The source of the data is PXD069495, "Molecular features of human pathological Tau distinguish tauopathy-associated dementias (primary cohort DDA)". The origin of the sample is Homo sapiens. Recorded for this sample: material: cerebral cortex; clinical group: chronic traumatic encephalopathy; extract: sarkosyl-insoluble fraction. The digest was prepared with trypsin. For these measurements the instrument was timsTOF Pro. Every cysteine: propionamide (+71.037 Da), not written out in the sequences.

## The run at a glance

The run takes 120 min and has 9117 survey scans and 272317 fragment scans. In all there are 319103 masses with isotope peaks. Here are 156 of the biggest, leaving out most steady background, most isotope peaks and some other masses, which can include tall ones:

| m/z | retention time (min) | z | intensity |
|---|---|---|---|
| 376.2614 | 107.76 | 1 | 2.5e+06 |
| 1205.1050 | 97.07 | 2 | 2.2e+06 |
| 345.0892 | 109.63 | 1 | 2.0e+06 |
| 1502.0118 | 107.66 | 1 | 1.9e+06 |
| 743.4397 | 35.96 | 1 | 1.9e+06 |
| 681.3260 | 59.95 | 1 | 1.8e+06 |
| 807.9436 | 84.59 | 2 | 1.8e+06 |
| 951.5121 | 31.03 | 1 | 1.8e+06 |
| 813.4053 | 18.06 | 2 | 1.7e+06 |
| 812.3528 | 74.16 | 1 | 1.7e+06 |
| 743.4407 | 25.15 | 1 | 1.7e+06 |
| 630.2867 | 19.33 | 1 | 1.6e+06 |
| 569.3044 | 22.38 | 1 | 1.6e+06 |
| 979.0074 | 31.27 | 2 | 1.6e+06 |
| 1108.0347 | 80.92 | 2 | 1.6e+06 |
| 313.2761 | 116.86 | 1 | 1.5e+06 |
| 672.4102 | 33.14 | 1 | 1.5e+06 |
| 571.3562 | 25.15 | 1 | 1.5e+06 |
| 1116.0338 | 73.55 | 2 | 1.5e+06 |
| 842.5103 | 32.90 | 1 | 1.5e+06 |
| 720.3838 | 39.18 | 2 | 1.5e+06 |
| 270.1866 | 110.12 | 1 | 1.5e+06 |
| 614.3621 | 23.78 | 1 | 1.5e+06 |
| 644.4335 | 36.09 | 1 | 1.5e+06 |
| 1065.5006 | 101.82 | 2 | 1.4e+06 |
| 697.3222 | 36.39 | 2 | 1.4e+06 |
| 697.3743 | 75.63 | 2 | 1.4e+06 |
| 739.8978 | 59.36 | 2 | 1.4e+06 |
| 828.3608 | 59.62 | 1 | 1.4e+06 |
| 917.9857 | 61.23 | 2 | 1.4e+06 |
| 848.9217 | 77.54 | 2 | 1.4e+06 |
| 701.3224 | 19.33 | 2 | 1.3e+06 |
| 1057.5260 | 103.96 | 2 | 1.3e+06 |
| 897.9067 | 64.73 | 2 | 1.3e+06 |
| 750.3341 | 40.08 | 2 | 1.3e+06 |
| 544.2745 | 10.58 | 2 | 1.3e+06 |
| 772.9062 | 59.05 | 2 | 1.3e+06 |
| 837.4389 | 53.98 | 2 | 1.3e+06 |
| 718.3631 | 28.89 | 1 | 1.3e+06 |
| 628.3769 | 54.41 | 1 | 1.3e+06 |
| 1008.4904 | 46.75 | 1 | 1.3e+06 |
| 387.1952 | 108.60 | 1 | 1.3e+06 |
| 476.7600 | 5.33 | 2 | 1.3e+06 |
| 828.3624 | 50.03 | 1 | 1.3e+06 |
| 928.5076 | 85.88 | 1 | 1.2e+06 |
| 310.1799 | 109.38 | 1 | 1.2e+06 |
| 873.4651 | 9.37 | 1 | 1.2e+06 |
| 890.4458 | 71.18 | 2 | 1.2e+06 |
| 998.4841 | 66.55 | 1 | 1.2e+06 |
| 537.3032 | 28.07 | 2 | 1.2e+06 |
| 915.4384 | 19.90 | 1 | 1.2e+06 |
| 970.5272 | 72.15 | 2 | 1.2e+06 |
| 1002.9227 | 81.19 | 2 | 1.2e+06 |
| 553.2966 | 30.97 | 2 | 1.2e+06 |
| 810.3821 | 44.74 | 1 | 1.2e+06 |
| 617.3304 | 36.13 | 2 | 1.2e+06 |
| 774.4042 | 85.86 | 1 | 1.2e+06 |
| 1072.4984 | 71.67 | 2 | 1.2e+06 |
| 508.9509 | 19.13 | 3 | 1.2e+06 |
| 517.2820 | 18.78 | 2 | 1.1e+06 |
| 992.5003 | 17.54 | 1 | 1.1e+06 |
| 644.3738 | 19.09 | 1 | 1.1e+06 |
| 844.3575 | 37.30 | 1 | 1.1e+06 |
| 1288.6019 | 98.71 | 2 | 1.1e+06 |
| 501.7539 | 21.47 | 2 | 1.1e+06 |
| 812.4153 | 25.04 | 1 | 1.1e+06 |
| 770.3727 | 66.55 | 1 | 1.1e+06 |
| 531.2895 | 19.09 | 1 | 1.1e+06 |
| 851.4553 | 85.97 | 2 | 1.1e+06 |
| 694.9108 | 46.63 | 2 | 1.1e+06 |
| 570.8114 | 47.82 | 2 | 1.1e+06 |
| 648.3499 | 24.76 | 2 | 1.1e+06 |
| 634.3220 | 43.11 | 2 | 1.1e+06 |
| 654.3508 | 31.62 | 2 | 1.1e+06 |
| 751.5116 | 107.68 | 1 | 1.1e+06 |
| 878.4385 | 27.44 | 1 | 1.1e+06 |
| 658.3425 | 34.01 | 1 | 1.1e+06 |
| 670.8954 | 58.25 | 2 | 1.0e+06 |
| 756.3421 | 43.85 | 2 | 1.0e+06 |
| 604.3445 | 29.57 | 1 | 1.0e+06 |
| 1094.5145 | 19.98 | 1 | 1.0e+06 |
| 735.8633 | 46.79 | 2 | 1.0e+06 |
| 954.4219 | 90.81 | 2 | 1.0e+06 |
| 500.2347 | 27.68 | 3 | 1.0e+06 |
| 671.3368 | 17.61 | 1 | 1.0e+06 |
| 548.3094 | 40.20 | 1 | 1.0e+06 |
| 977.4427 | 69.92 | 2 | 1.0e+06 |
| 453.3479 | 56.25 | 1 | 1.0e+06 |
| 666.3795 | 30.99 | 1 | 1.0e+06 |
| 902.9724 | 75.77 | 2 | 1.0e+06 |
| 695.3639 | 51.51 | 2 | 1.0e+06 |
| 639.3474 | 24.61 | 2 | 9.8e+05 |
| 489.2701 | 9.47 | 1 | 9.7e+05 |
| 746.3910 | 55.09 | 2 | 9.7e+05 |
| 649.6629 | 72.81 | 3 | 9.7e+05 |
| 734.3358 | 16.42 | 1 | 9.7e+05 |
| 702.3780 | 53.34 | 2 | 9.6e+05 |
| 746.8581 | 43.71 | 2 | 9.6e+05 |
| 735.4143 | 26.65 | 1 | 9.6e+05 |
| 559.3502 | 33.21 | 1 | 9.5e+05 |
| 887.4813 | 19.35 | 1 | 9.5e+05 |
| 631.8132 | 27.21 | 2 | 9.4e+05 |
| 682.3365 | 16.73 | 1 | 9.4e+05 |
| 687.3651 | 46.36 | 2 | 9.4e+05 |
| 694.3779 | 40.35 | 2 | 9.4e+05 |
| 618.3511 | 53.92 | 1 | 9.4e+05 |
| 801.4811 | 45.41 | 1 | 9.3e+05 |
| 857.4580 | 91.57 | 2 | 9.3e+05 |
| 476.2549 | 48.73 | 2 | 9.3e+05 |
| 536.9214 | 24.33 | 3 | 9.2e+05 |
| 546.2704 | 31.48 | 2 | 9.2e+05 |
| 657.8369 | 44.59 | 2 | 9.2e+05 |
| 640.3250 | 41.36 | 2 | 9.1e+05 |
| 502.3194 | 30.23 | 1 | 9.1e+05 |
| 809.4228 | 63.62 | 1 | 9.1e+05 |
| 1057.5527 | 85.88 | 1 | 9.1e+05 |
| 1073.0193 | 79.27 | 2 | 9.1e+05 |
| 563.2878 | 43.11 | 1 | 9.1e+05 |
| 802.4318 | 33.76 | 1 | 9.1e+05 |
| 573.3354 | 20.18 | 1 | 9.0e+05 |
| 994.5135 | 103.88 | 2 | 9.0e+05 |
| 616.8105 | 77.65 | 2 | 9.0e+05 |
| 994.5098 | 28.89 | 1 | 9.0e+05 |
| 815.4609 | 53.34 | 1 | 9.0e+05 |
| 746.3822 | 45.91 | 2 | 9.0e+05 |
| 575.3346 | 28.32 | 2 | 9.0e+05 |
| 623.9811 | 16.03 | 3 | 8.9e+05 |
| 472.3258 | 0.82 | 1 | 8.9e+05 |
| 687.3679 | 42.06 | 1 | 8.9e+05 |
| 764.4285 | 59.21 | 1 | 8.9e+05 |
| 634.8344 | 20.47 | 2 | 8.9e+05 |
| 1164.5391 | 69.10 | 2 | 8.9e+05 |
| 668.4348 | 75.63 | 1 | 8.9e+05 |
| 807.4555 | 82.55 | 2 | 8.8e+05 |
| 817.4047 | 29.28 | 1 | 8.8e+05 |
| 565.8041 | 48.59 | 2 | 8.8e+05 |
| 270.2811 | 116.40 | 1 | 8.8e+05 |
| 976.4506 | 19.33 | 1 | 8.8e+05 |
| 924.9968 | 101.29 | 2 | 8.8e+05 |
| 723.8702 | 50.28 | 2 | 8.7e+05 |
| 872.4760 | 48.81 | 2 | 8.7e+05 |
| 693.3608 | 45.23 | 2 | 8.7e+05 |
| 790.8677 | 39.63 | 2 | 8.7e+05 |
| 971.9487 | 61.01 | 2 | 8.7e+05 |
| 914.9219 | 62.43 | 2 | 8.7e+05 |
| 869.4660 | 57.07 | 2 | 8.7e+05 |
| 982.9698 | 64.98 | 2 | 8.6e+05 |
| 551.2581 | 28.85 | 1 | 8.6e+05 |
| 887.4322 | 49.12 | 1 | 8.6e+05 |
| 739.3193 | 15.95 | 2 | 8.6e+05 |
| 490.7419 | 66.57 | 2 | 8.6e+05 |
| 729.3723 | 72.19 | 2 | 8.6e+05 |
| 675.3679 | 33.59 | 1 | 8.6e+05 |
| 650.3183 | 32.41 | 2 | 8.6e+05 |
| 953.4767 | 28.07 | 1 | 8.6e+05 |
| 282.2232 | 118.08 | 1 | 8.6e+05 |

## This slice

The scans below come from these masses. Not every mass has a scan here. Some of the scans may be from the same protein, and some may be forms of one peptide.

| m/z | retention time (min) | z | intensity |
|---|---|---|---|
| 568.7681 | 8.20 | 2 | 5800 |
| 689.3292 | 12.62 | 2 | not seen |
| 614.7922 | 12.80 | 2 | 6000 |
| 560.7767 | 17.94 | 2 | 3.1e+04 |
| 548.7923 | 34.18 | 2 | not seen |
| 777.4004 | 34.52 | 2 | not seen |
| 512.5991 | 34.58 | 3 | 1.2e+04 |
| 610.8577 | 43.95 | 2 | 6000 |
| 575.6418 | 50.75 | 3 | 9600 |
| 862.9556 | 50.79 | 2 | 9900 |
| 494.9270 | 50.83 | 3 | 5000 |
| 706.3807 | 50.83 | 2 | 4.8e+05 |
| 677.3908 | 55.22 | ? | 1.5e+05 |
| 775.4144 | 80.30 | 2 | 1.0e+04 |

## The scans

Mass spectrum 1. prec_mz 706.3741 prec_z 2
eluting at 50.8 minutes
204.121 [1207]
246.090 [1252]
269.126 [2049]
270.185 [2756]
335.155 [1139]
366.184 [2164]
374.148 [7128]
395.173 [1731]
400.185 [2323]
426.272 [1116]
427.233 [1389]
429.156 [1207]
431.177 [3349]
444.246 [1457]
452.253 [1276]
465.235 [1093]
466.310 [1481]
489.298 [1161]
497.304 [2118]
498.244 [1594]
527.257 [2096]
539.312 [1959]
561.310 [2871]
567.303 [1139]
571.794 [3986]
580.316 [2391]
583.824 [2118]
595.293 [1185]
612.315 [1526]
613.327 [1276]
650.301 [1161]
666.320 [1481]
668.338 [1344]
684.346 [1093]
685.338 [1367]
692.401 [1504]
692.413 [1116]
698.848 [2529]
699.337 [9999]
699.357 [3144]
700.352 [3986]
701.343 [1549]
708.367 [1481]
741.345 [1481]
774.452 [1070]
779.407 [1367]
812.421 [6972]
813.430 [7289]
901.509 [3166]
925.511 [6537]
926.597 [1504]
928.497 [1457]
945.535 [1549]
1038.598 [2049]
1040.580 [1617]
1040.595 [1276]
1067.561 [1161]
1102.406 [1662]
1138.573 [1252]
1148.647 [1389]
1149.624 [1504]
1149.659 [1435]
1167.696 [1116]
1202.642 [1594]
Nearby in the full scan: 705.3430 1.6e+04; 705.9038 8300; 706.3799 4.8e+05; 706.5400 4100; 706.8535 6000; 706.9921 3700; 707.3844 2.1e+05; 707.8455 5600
Matched peaks:
612.32,y5
699.34,y6 +S
812.42,y7 +I
925.51,y8 +L
1038.60,y9 +L
583.82,y10++ +Q
246.09,b2 +AC
374.15,b3 +Q
928.50,b8
595.29,y5-NH3
1148.65,y10-H2O
1149.62,y10-NH3
813.43,y7 isotope
1149.66,y10-H2O isotope
First choice: ACQLLISQHEAK [very strong]
Source protein: Kinesin heavy chain isoform 5C (KIF5C, O60282)

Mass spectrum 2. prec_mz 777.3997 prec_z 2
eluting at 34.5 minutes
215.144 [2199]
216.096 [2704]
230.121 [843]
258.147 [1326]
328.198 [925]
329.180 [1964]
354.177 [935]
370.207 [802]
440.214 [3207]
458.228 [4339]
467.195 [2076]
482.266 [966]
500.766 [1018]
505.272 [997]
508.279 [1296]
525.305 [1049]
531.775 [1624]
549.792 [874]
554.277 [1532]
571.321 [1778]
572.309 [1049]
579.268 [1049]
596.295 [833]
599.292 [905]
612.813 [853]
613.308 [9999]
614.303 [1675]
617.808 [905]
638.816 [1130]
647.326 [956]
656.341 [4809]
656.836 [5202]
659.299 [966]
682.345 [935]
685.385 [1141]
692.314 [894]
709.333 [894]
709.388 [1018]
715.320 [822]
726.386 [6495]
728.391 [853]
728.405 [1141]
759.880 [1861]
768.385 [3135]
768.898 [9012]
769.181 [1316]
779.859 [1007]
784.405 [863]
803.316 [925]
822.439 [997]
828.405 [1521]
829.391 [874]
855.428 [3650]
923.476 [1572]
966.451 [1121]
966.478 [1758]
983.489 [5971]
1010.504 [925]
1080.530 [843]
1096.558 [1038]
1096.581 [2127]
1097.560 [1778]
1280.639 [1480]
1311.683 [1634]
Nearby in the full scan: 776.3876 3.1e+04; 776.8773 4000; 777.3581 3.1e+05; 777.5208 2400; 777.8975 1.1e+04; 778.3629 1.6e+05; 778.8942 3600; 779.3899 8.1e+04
Matched peaks:
613.31,y5
726.39,y6 +L
855.43,y7 +E
983.49,y8 +Q
1096.58,y9 +L
612.81,y10++ +Q
1311.68,y11 +S
656.34,y11++
458.23,b4
828.41,b7 +LQE
258.15,y2-NH3
966.45,y8-NH3
647.33,y11-H2O++
440.21,b4-H2O
554.28,b5-NH3
682.35,b6-NH3
923.48,b8-H2O
1010.50,b9-H2O
768.39,precursor-H2O++
768.90,precursor-NH3++
216.10,int. SQ
329.18,int. LSQ
370.21,int. QLQ
First choice: ELSQLQELSNHQK [very strong]
Source protein: Kinesin heavy chain isoform 5C (KIF5C, O60282)

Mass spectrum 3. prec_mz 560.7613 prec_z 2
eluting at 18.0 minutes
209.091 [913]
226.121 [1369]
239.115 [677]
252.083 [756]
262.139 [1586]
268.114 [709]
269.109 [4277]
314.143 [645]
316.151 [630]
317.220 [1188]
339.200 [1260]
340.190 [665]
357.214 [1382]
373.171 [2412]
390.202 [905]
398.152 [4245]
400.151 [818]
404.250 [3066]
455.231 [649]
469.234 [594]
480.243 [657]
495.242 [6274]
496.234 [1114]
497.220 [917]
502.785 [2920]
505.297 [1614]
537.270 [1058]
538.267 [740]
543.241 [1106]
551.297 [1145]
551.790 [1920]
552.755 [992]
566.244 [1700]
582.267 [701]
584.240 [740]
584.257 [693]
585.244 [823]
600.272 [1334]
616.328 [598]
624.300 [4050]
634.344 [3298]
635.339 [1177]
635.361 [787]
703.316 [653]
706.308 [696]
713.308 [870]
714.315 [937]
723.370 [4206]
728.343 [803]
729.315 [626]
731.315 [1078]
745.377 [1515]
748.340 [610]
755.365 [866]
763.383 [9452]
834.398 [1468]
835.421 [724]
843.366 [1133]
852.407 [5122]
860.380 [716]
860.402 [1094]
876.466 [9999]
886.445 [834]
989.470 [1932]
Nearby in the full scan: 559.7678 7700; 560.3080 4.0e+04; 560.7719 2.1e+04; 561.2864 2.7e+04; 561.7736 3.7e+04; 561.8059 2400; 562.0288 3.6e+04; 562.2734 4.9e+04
Matched peaks:
262.14,y2 +DK
390.20,y3 +Q
537.27,y4 +F
624.30,y5 +S
723.37,y6 +V
852.41,y7 +E
989.47,y8 +H
495.24,y8++
269.11,b2 +MH
398.15,b3 +E
497.22,b4 +V
584.26,b5 +S
731.32,b6 +F
373.17,y3-NH3
834.40,y7-H2O
566.24,b5-H2O
713.31,b6-H2O
316.15,int. EVS
First choice: MHEVSFQDK [very strong]
Source protein: Kinesin heavy chain isoform 5C (KIF5C, O60282)
Likely interfering peptide: DKLEETSGLK (2+, m/z 560.30): y3 317.22, b3 357.21, y4 404.25, y5 505.30, y6 634.34, y7 763.38, b8 860.40, y8 876.47

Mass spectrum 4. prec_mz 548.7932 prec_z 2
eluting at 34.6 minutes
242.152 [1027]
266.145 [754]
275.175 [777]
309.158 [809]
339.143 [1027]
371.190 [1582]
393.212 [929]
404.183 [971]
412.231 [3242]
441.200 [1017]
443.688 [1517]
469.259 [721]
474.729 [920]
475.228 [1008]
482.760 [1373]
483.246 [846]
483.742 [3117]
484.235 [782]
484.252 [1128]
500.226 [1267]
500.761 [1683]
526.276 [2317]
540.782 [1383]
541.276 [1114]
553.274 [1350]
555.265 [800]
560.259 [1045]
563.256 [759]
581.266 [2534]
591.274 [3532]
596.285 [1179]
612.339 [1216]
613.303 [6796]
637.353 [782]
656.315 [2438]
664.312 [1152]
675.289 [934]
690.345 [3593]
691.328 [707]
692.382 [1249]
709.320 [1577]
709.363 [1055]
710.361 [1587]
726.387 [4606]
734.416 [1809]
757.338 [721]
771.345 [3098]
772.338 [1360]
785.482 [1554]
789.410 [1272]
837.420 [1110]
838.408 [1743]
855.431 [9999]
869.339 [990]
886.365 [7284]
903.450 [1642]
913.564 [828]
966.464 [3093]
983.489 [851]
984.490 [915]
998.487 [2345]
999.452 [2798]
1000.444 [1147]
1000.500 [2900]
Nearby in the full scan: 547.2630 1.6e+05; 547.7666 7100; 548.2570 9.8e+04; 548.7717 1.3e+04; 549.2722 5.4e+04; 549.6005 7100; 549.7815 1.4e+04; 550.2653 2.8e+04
Relative to scan 2, this peptide measures about 457.21 Da lighter. The peaks in common include that scan's y5, y6, y7 and y8. Moved by the same mass: scan 2's b7 to 371.19 (b3 here).
Matched peaks:
275.18,y2 +QK
412.23,y3 +H
526.28,y4 +N
613.30,y5 +S
726.39,y6 +L
855.43,y7 +E
983.49,y8 +Q
242.15,b2 +LQ
371.19,b3 +E
596.29,y5-NH3
709.36,y6-NH3
837.42,y7-H2O
838.41,y7-NH3
966.46,y8-NH3
483.25,y8-H2O++
483.74,y8-NH3++
339.14,int. SNH
984.49,y8 isotope
First choice: LQELSNHQK [very strong]
Source protein: Kinesin heavy chain isoform 5C (KIF5C, O60282)

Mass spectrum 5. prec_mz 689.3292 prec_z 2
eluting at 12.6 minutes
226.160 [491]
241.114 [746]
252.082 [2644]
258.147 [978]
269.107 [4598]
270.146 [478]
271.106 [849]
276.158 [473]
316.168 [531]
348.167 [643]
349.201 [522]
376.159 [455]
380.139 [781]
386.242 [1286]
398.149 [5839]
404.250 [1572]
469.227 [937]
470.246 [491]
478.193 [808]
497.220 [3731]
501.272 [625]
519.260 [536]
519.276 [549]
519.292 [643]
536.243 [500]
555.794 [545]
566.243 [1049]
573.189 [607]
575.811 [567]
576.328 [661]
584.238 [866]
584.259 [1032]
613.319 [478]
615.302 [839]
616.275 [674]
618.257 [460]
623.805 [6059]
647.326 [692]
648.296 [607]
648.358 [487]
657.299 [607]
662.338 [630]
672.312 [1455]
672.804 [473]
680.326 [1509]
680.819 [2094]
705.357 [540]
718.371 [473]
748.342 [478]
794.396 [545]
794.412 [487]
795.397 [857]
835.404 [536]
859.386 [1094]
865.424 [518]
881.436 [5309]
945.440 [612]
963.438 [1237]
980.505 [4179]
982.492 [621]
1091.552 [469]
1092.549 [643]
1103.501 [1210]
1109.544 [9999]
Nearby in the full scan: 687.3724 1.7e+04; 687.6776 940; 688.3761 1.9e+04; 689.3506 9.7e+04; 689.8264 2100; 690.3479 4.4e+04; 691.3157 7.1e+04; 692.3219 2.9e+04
Relative to scan 3, the neutral mass is about 257.14 Da heavier. The peaks in common include scan 3's b2, b3, b4 and b5. Moved by the same mass: scan 3's y2 to 519.28 (y4 here), y3 to 647.33 (y5 here), y4 to 794.40 (y6 here), y5 to 881.44 (y7 here), y6 to 980.51 (y8 here).
Matched peaks:
276.16,y2 +EK
404.25,y3 +K
519.28,y4 +D
647.33,y5 +Q
794.40,y6 +F
881.44,y7 +S
980.51,y8 +V
1109.54,y9 +E
623.81,y10++ +H
269.11,b2 +MH
398.15,b3 +E
497.22,b4 +V
584.26,b5 +S
859.39,b7 +FQ
616.28,b10++ +DKE
258.15,y2-H2O
386.24,y3-H2O
501.27,y4-H2O
1091.55,y9-H2O
615.30,y10-NH3++
380.14,b3-H2O
566.24,b5-H2O
241.11,a2
680.33,precursor-H2O++
680.82,precursor-NH3++
478.19,int. SFQD
519.26,int. FQDK
First choice: MHEVSFQDKEK [very strong]
Source protein: Kinesin heavy chain isoform 5C (KIF5C, O60282)

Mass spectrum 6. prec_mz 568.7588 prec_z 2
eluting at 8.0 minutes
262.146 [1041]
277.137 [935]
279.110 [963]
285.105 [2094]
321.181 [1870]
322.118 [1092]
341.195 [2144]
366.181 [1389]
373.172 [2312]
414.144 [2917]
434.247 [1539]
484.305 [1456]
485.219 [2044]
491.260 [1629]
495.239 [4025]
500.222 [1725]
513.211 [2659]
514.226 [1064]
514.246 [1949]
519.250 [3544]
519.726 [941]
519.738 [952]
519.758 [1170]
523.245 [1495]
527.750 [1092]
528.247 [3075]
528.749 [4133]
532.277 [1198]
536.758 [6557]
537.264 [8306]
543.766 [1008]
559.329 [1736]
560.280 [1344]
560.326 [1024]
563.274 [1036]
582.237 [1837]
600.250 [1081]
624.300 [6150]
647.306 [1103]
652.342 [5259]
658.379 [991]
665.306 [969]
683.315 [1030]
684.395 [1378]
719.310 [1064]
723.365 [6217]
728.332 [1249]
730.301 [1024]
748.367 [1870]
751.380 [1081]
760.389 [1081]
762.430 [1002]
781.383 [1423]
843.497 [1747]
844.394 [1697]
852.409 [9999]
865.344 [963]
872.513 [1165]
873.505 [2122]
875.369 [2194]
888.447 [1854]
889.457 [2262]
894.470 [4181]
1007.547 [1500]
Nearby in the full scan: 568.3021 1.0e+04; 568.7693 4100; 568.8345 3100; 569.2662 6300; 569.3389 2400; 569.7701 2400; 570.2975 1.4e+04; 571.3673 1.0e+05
Relative to scan 3, this peptide measures about 15.99 Da heavier. Shared peaks include scan 3's y4, y5, y6, y7 and y8++. Shifted by that mass: that scan's b2 to 285.11, b3 to 414.14, b4 to 513.21, b5 to 600.25.
Matched peaks:
537.26,y4
624.30,y5 +S
723.37,y6 +V
852.41,y7 +E
495.24,y8++ +H
285.11,b2 +M[+15.9949]H
414.14,b3 +E
513.21,b4 +V
600.25,b5 +S
875.37,b7 +FQ
373.17,y3-NH3
519.25,y4-H2O
582.24,b5-H2O
683.32,b6-CH4SO
485.22,a4
536.76,precursor-CH4SO++
First choice: M[+15.9949]HEVSFQDK [very strong]
Source protein: Kinesin heavy chain isoform 5C (KIF5C, O60282)
Likely interfering peptide: KLLEPVDHGK (2+, m/z 568.33): y3 341.20, y6 652.34, y7 781.38, y8 894.47, y9 1007.55

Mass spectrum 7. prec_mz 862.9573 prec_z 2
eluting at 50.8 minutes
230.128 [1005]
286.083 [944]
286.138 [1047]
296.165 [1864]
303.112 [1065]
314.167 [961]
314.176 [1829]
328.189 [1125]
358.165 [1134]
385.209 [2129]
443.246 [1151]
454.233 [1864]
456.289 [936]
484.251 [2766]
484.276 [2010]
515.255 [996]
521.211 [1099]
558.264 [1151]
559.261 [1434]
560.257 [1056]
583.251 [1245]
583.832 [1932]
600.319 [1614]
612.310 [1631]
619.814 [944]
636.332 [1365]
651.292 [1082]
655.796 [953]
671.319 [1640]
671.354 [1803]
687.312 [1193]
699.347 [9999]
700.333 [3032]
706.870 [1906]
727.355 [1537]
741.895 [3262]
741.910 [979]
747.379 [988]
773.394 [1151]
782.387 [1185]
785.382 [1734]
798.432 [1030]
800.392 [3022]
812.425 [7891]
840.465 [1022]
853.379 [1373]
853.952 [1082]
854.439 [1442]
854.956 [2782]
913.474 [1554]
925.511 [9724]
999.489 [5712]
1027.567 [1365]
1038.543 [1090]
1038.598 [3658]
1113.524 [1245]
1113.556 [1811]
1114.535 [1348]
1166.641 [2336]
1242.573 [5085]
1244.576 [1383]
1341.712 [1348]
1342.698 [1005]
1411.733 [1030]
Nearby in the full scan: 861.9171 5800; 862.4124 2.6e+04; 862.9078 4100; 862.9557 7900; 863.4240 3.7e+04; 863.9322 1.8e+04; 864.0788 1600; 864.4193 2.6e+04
Against scan 1, this peptide measures about 313.17 Da heavier. Recurring here: that scan's y5, y6, y7, y8, y9 and y10++. Moved by the same mass: that scan's b2 to 559.26 (b5 here), b3 to 687.31 (b6 here).
Matched peaks:
484.25,y4
612.31,y5 +Q
699.35,y6 +S
812.43,y7 +I
925.51,y8 +L
1038.60,y9 +L
1166.64,y10 +Q
583.83,y10++
1411.73,y12 +AC
741.90,y13++ +A
798.43,y14++ +L
314.17,b3 +ELA
385.21,b4 +A
559.26,b5 +C
687.31,b6 +Q
800.39,b7 +L
913.47,b8 +L
296.17,b3-H2O
782.39,b7-H2O
853.95,precursor-H2O++
854.44,precursor-NH3++
303.11,int. CQ
First choice: ELAACQLLISQHEAK [very strong]
Source protein: Kinesin heavy chain isoform 5C (KIF5C, O60282)

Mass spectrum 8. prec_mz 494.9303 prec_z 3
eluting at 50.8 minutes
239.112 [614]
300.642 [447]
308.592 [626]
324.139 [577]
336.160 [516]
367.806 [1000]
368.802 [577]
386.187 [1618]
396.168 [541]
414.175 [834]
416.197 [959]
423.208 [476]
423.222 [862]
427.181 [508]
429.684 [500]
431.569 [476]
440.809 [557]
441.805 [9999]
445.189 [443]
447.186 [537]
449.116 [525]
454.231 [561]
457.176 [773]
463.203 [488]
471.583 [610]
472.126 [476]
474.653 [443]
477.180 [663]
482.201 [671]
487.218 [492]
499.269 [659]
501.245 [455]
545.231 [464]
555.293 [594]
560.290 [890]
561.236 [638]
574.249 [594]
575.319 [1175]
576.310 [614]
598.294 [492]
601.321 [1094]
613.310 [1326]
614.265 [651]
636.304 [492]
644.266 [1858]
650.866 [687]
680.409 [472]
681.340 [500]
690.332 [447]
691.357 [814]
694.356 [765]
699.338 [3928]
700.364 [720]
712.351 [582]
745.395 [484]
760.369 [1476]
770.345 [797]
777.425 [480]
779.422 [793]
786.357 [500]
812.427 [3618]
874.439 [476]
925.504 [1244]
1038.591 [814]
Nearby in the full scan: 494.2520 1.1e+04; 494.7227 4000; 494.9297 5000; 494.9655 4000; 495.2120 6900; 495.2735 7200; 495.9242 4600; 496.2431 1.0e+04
Against scan 1, this peptide measures about 71.04 Da heavier. The two peak together, so the shorter may have broken off the longer in the ion source. Recurring here: scan 1's y6, y7, y8 and y9. Shifted by that mass: that scan's b3 to 445.19 (b4 here).
Matched peaks:
699.34,y6
812.43,y7 +I
925.50,y8 +L
1038.59,y9 +L
445.19,b4
681.34,y6-H2O
575.32,y10-NH3++
427.18,b4-H2O
560.29,b10-NH3++
416.20,int. CQL
482.20,int. SQHE
First choice: AACQLLISQHEAK [moderate]
Source protein: Kinesin heavy chain isoform 5C (KIF5C, O60282), if the peptide is right

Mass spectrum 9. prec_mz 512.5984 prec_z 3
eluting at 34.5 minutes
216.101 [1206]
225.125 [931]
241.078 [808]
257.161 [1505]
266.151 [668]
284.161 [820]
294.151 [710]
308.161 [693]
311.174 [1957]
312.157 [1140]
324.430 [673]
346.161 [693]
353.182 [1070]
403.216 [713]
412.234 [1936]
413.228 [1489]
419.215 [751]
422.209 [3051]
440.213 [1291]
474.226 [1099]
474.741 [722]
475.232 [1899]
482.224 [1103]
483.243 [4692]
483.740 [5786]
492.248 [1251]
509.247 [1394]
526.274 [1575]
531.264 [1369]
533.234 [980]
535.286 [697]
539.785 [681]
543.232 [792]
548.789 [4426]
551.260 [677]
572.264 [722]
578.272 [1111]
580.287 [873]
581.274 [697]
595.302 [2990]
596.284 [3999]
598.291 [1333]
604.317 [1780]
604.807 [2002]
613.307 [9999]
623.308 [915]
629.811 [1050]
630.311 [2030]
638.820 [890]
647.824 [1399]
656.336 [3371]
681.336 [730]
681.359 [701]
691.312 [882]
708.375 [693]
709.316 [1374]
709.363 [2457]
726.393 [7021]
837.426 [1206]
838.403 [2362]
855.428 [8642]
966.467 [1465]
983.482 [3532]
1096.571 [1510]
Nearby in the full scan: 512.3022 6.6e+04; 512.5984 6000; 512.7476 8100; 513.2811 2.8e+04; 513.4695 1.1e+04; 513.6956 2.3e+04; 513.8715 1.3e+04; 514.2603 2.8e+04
Relative to scan 2, this peptide measures about 18.01 Da lighter. Recurring here: that scan's y5, y6, y7, y8, y9 and y11++. Moved by the same mass: scan 2's b4 to 440.21.
Matched peaks:
412.23,y3 +HQK
526.27,y4 +N
613.31,y5 +S
726.39,y6 +L
855.43,y7 +E
983.48,y8 +Q
492.25,y8++
1096.57,y9 +L
548.79,y9++
656.34,y11++ +SQ
225.13,b2 +[-18.0106]-EL
312.16,b3 +S
440.21,b4 +Q
681.36,b6 +LQ
257.16,y2-H2O
509.25,y4-NH3
595.30,y5-H2O
596.28,y5-NH3
708.38,y6-H2O
709.36,y6-NH3
837.43,y7-H2O
838.40,y7-NH3
419.22,y7-H2O++
966.47,y8-NH3
483.24,y8-H2O++
483.74,y8-NH3++
539.79,y9-H2O++
604.32,y10-NH3++
647.82,y11-NH3++
422.21,b4-H2O
535.29,b5-H2O
284.16,a3
First choice: [-18.0106]-ELSQLQELSNHQK [moderate]
Source protein: Kinesin heavy chain isoform 5C (KIF5C, O60282), if the peptide is right

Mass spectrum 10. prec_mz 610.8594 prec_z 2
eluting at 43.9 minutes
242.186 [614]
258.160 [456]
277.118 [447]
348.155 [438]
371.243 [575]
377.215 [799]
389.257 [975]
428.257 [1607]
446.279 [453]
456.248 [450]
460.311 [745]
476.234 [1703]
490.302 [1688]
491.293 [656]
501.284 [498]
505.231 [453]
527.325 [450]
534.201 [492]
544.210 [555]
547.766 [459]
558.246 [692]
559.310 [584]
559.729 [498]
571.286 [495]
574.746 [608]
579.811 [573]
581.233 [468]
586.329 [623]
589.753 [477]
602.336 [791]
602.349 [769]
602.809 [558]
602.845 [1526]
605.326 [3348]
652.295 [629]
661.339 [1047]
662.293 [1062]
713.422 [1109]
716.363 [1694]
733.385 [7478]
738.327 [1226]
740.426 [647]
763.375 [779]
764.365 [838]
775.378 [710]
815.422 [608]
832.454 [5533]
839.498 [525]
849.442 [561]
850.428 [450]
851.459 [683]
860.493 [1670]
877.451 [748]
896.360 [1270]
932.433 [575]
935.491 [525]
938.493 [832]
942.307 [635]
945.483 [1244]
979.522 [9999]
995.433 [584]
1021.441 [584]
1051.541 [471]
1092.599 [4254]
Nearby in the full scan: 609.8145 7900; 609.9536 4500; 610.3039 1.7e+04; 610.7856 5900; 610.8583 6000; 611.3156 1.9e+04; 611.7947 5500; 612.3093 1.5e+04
Matched peaks:
377.22,y3 +TTR
490.30,y4 +L
605.33,y5 +D
733.39,y6 +Q
832.45,y7 +V
979.52,y8 +F
1092.60,y9 +L
242.19,b2 +KL
389.26,b3 +F
258.16,y2-H2O
716.36,y6-NH3
815.42,y7-NH3
371.24,b3-H2O
602.34,precursor-NH3++
456.25,int. VQDL
First choice: KLFVQDLTTR [very strong]
Source protein: Kinesin heavy chain isoform 5C (KIF5C, O60282)

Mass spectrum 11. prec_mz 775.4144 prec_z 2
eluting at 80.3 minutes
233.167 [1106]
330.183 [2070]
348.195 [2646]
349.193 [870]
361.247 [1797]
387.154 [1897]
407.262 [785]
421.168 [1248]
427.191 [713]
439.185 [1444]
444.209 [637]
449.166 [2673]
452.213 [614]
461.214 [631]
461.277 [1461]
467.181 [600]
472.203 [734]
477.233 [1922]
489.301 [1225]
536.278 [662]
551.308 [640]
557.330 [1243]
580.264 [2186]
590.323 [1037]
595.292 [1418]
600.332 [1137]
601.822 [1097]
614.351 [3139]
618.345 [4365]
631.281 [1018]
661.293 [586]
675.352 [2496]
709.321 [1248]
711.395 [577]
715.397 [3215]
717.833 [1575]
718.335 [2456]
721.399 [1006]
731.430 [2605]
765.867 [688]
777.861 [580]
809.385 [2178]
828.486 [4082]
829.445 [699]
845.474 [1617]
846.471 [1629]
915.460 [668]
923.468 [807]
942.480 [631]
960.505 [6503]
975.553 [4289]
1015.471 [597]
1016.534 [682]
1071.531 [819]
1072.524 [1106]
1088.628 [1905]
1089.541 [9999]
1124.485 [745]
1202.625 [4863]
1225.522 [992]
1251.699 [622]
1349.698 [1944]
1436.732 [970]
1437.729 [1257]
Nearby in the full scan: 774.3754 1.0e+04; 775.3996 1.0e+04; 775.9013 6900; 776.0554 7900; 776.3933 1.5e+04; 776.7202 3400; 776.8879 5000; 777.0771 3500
Matched peaks:
361.25,y3 +LTK
489.30,y4 +Q
618.35,y5 +E
731.43,y6 +L
845.47,y7 +N
960.51,y8 +N[+0.9840]
1089.54,y9 +E
1202.63,y10 +L
601.82,y10++
1349.70,y11 +F
675.35,y11++
1436.73,y12 +S
348.20,b3 +ISF
461.28,b4 +L
590.32,b5 +E
600.33,y5-H2O
942.48,y8-H2O
1071.53,y9-H2O
1072.52,y9-NH3
536.28,y9-H2O++
330.18,b3-H2O
915.46,b8-NH3
472.20,int. LEN[+0.9840]N
477.23,int. SFLE
846.47,y7 isotope
1437.73,y12 isotope
First choice: ISFLEN[+0.9840]NLEQLTK [moderate]; alternatively ISFLENN[+0.9840]LEQLTK [very weak]
Source protein: Kinesin heavy chain isoform 5C (KIF5C, O60282) (or a close relative)

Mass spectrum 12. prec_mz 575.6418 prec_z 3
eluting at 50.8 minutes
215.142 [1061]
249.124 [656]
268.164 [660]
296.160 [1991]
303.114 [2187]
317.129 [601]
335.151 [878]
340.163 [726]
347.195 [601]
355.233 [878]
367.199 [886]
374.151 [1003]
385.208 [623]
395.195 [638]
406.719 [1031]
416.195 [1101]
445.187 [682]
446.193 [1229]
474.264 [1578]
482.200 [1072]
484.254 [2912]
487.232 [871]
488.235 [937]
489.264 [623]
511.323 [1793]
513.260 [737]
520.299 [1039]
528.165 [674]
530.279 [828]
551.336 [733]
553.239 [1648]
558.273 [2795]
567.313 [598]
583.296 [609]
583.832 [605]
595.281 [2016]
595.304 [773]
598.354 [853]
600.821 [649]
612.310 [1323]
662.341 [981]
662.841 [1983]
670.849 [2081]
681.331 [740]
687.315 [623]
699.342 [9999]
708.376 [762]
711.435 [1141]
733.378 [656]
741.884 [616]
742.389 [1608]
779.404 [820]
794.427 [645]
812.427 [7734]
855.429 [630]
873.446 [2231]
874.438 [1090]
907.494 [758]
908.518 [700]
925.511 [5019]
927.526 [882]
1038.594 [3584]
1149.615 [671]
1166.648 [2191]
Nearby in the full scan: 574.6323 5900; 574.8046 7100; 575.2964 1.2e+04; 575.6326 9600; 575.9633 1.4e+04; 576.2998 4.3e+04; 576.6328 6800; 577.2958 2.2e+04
Same neutral mass as scan 7, in a different charge state and at about the same time. The peaks in common include scan 7's y5, y6, y7, y8, y9, y10, y10++ and y13++.
Matched peaks:
347.20,y3 +EAK
484.25,y4 +H
612.31,y5 +Q
699.34,y6 +S
812.43,y7 +I
406.72,y7++
925.51,y8 +L
1038.59,y9 +L
1166.65,y10 +Q
583.83,y10++
670.85,y11++ +C
741.88,y13++ +AA
385.21,b4
687.32,b6 +CQ
595.28,y5-NH3
681.33,y6-H2O
794.43,y7-H2O
907.49,y8-H2O
1149.62,y10-NH3
662.34,y11-NH3++
733.38,y13-NH3++
296.16,b3-H2O
367.20,b4-H2O
215.14,a2
303.11,int. CQ
317.13,int. AAC
355.23,int. QLL
374.15,int. ACQ
416.20,int. CQL
445.19,int. AACQ
482.20,int. SQHE
487.23,int. ACQL
First choice: ELAACQLLISQHEAK [very strong]
Source protein: Kinesin heavy chain isoform 5C (KIF5C, O60282)

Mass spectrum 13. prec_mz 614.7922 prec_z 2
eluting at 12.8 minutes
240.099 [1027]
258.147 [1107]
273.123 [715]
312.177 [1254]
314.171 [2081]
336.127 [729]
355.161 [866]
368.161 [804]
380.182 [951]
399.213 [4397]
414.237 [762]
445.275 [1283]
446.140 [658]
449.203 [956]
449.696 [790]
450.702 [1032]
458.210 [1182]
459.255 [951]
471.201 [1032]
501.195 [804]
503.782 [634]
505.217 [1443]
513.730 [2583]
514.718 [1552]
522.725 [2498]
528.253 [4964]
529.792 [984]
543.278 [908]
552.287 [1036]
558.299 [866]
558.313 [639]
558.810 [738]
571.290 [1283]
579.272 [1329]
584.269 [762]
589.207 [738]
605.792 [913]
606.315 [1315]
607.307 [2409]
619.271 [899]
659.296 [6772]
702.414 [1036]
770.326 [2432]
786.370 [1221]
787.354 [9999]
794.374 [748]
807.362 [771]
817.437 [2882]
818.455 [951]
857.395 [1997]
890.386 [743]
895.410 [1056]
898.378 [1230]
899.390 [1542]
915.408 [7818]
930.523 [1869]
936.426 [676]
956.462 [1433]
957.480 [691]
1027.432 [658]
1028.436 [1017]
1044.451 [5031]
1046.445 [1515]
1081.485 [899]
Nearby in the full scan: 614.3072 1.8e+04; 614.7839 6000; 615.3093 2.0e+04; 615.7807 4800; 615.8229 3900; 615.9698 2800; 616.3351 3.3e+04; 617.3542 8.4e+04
Matched peaks:
312.18,y2 +HR
399.21,y3 +S
528.25,y4 +E
659.30,y5 +M
787.35,y6 +Q
915.41,y7 +Q
458.21,y7++
1044.45,y8 +E
522.73,y8++
579.27,y9++ +L
314.17,b3 +ALE
770.33,y6-NH3
898.38,y7-NH3
449.20,y7-H2O++
449.70,y7-NH3++
1027.43,y8-NH3
513.73,y8-H2O++
899.39,b8-H2O
605.79,precursor-H2O++
First choice: ALEQQMESHR [very strong]
Source protein: Kinesin heavy chain isoform 5C (KIF5C, O60282)

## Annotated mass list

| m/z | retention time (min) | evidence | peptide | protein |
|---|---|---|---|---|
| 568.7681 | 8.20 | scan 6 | M[+15.9949]HEVSFQDK | KIF5C |
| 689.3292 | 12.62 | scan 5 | MHEVSFQDKEK | KIF5C |
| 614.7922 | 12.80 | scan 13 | ALEQQMESHR | KIF5C |
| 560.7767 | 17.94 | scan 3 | MHEVSFQDK | KIF5C |
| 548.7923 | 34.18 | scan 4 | LQELSNHQK | KIF5C |
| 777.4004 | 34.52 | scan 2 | ELSQLQELSNHQK | KIF5C |
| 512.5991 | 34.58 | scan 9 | [-18.0106]-ELSQLQELSNHQK (uncertain) | KIF5C, if the peptide is right |
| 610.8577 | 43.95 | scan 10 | KLFVQDLTTR | KIF5C |
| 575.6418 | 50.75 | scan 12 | ELAACQLLISQHEAK | KIF5C |
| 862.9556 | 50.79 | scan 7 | ELAACQLLISQHEAK | KIF5C |
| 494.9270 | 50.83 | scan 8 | AACQLLISQHEAK (uncertain) | KIF5C, if the peptide is right |
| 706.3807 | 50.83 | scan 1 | ACQLLISQHEAK | KIF5C |
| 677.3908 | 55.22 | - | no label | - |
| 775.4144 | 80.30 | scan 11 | ISFLEN[+0.9840]NLEQLTK (site uncertain) | KIF5C (or a close relative) |

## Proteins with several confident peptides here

- Scans 1, 2, 3, 4, 5, 6, 7, 10, 11, 12 and 13: 9 peptides of Kinesin heavy chain isoform 5C (KIF5C, O60282). These scans cover residues 532-544, 625-639, 677-687, 702-711, 803-812 and 834-846 of its 957 residues. 1 of the peptides could also come from a close relative. Scans 8 and 9 may belong here too.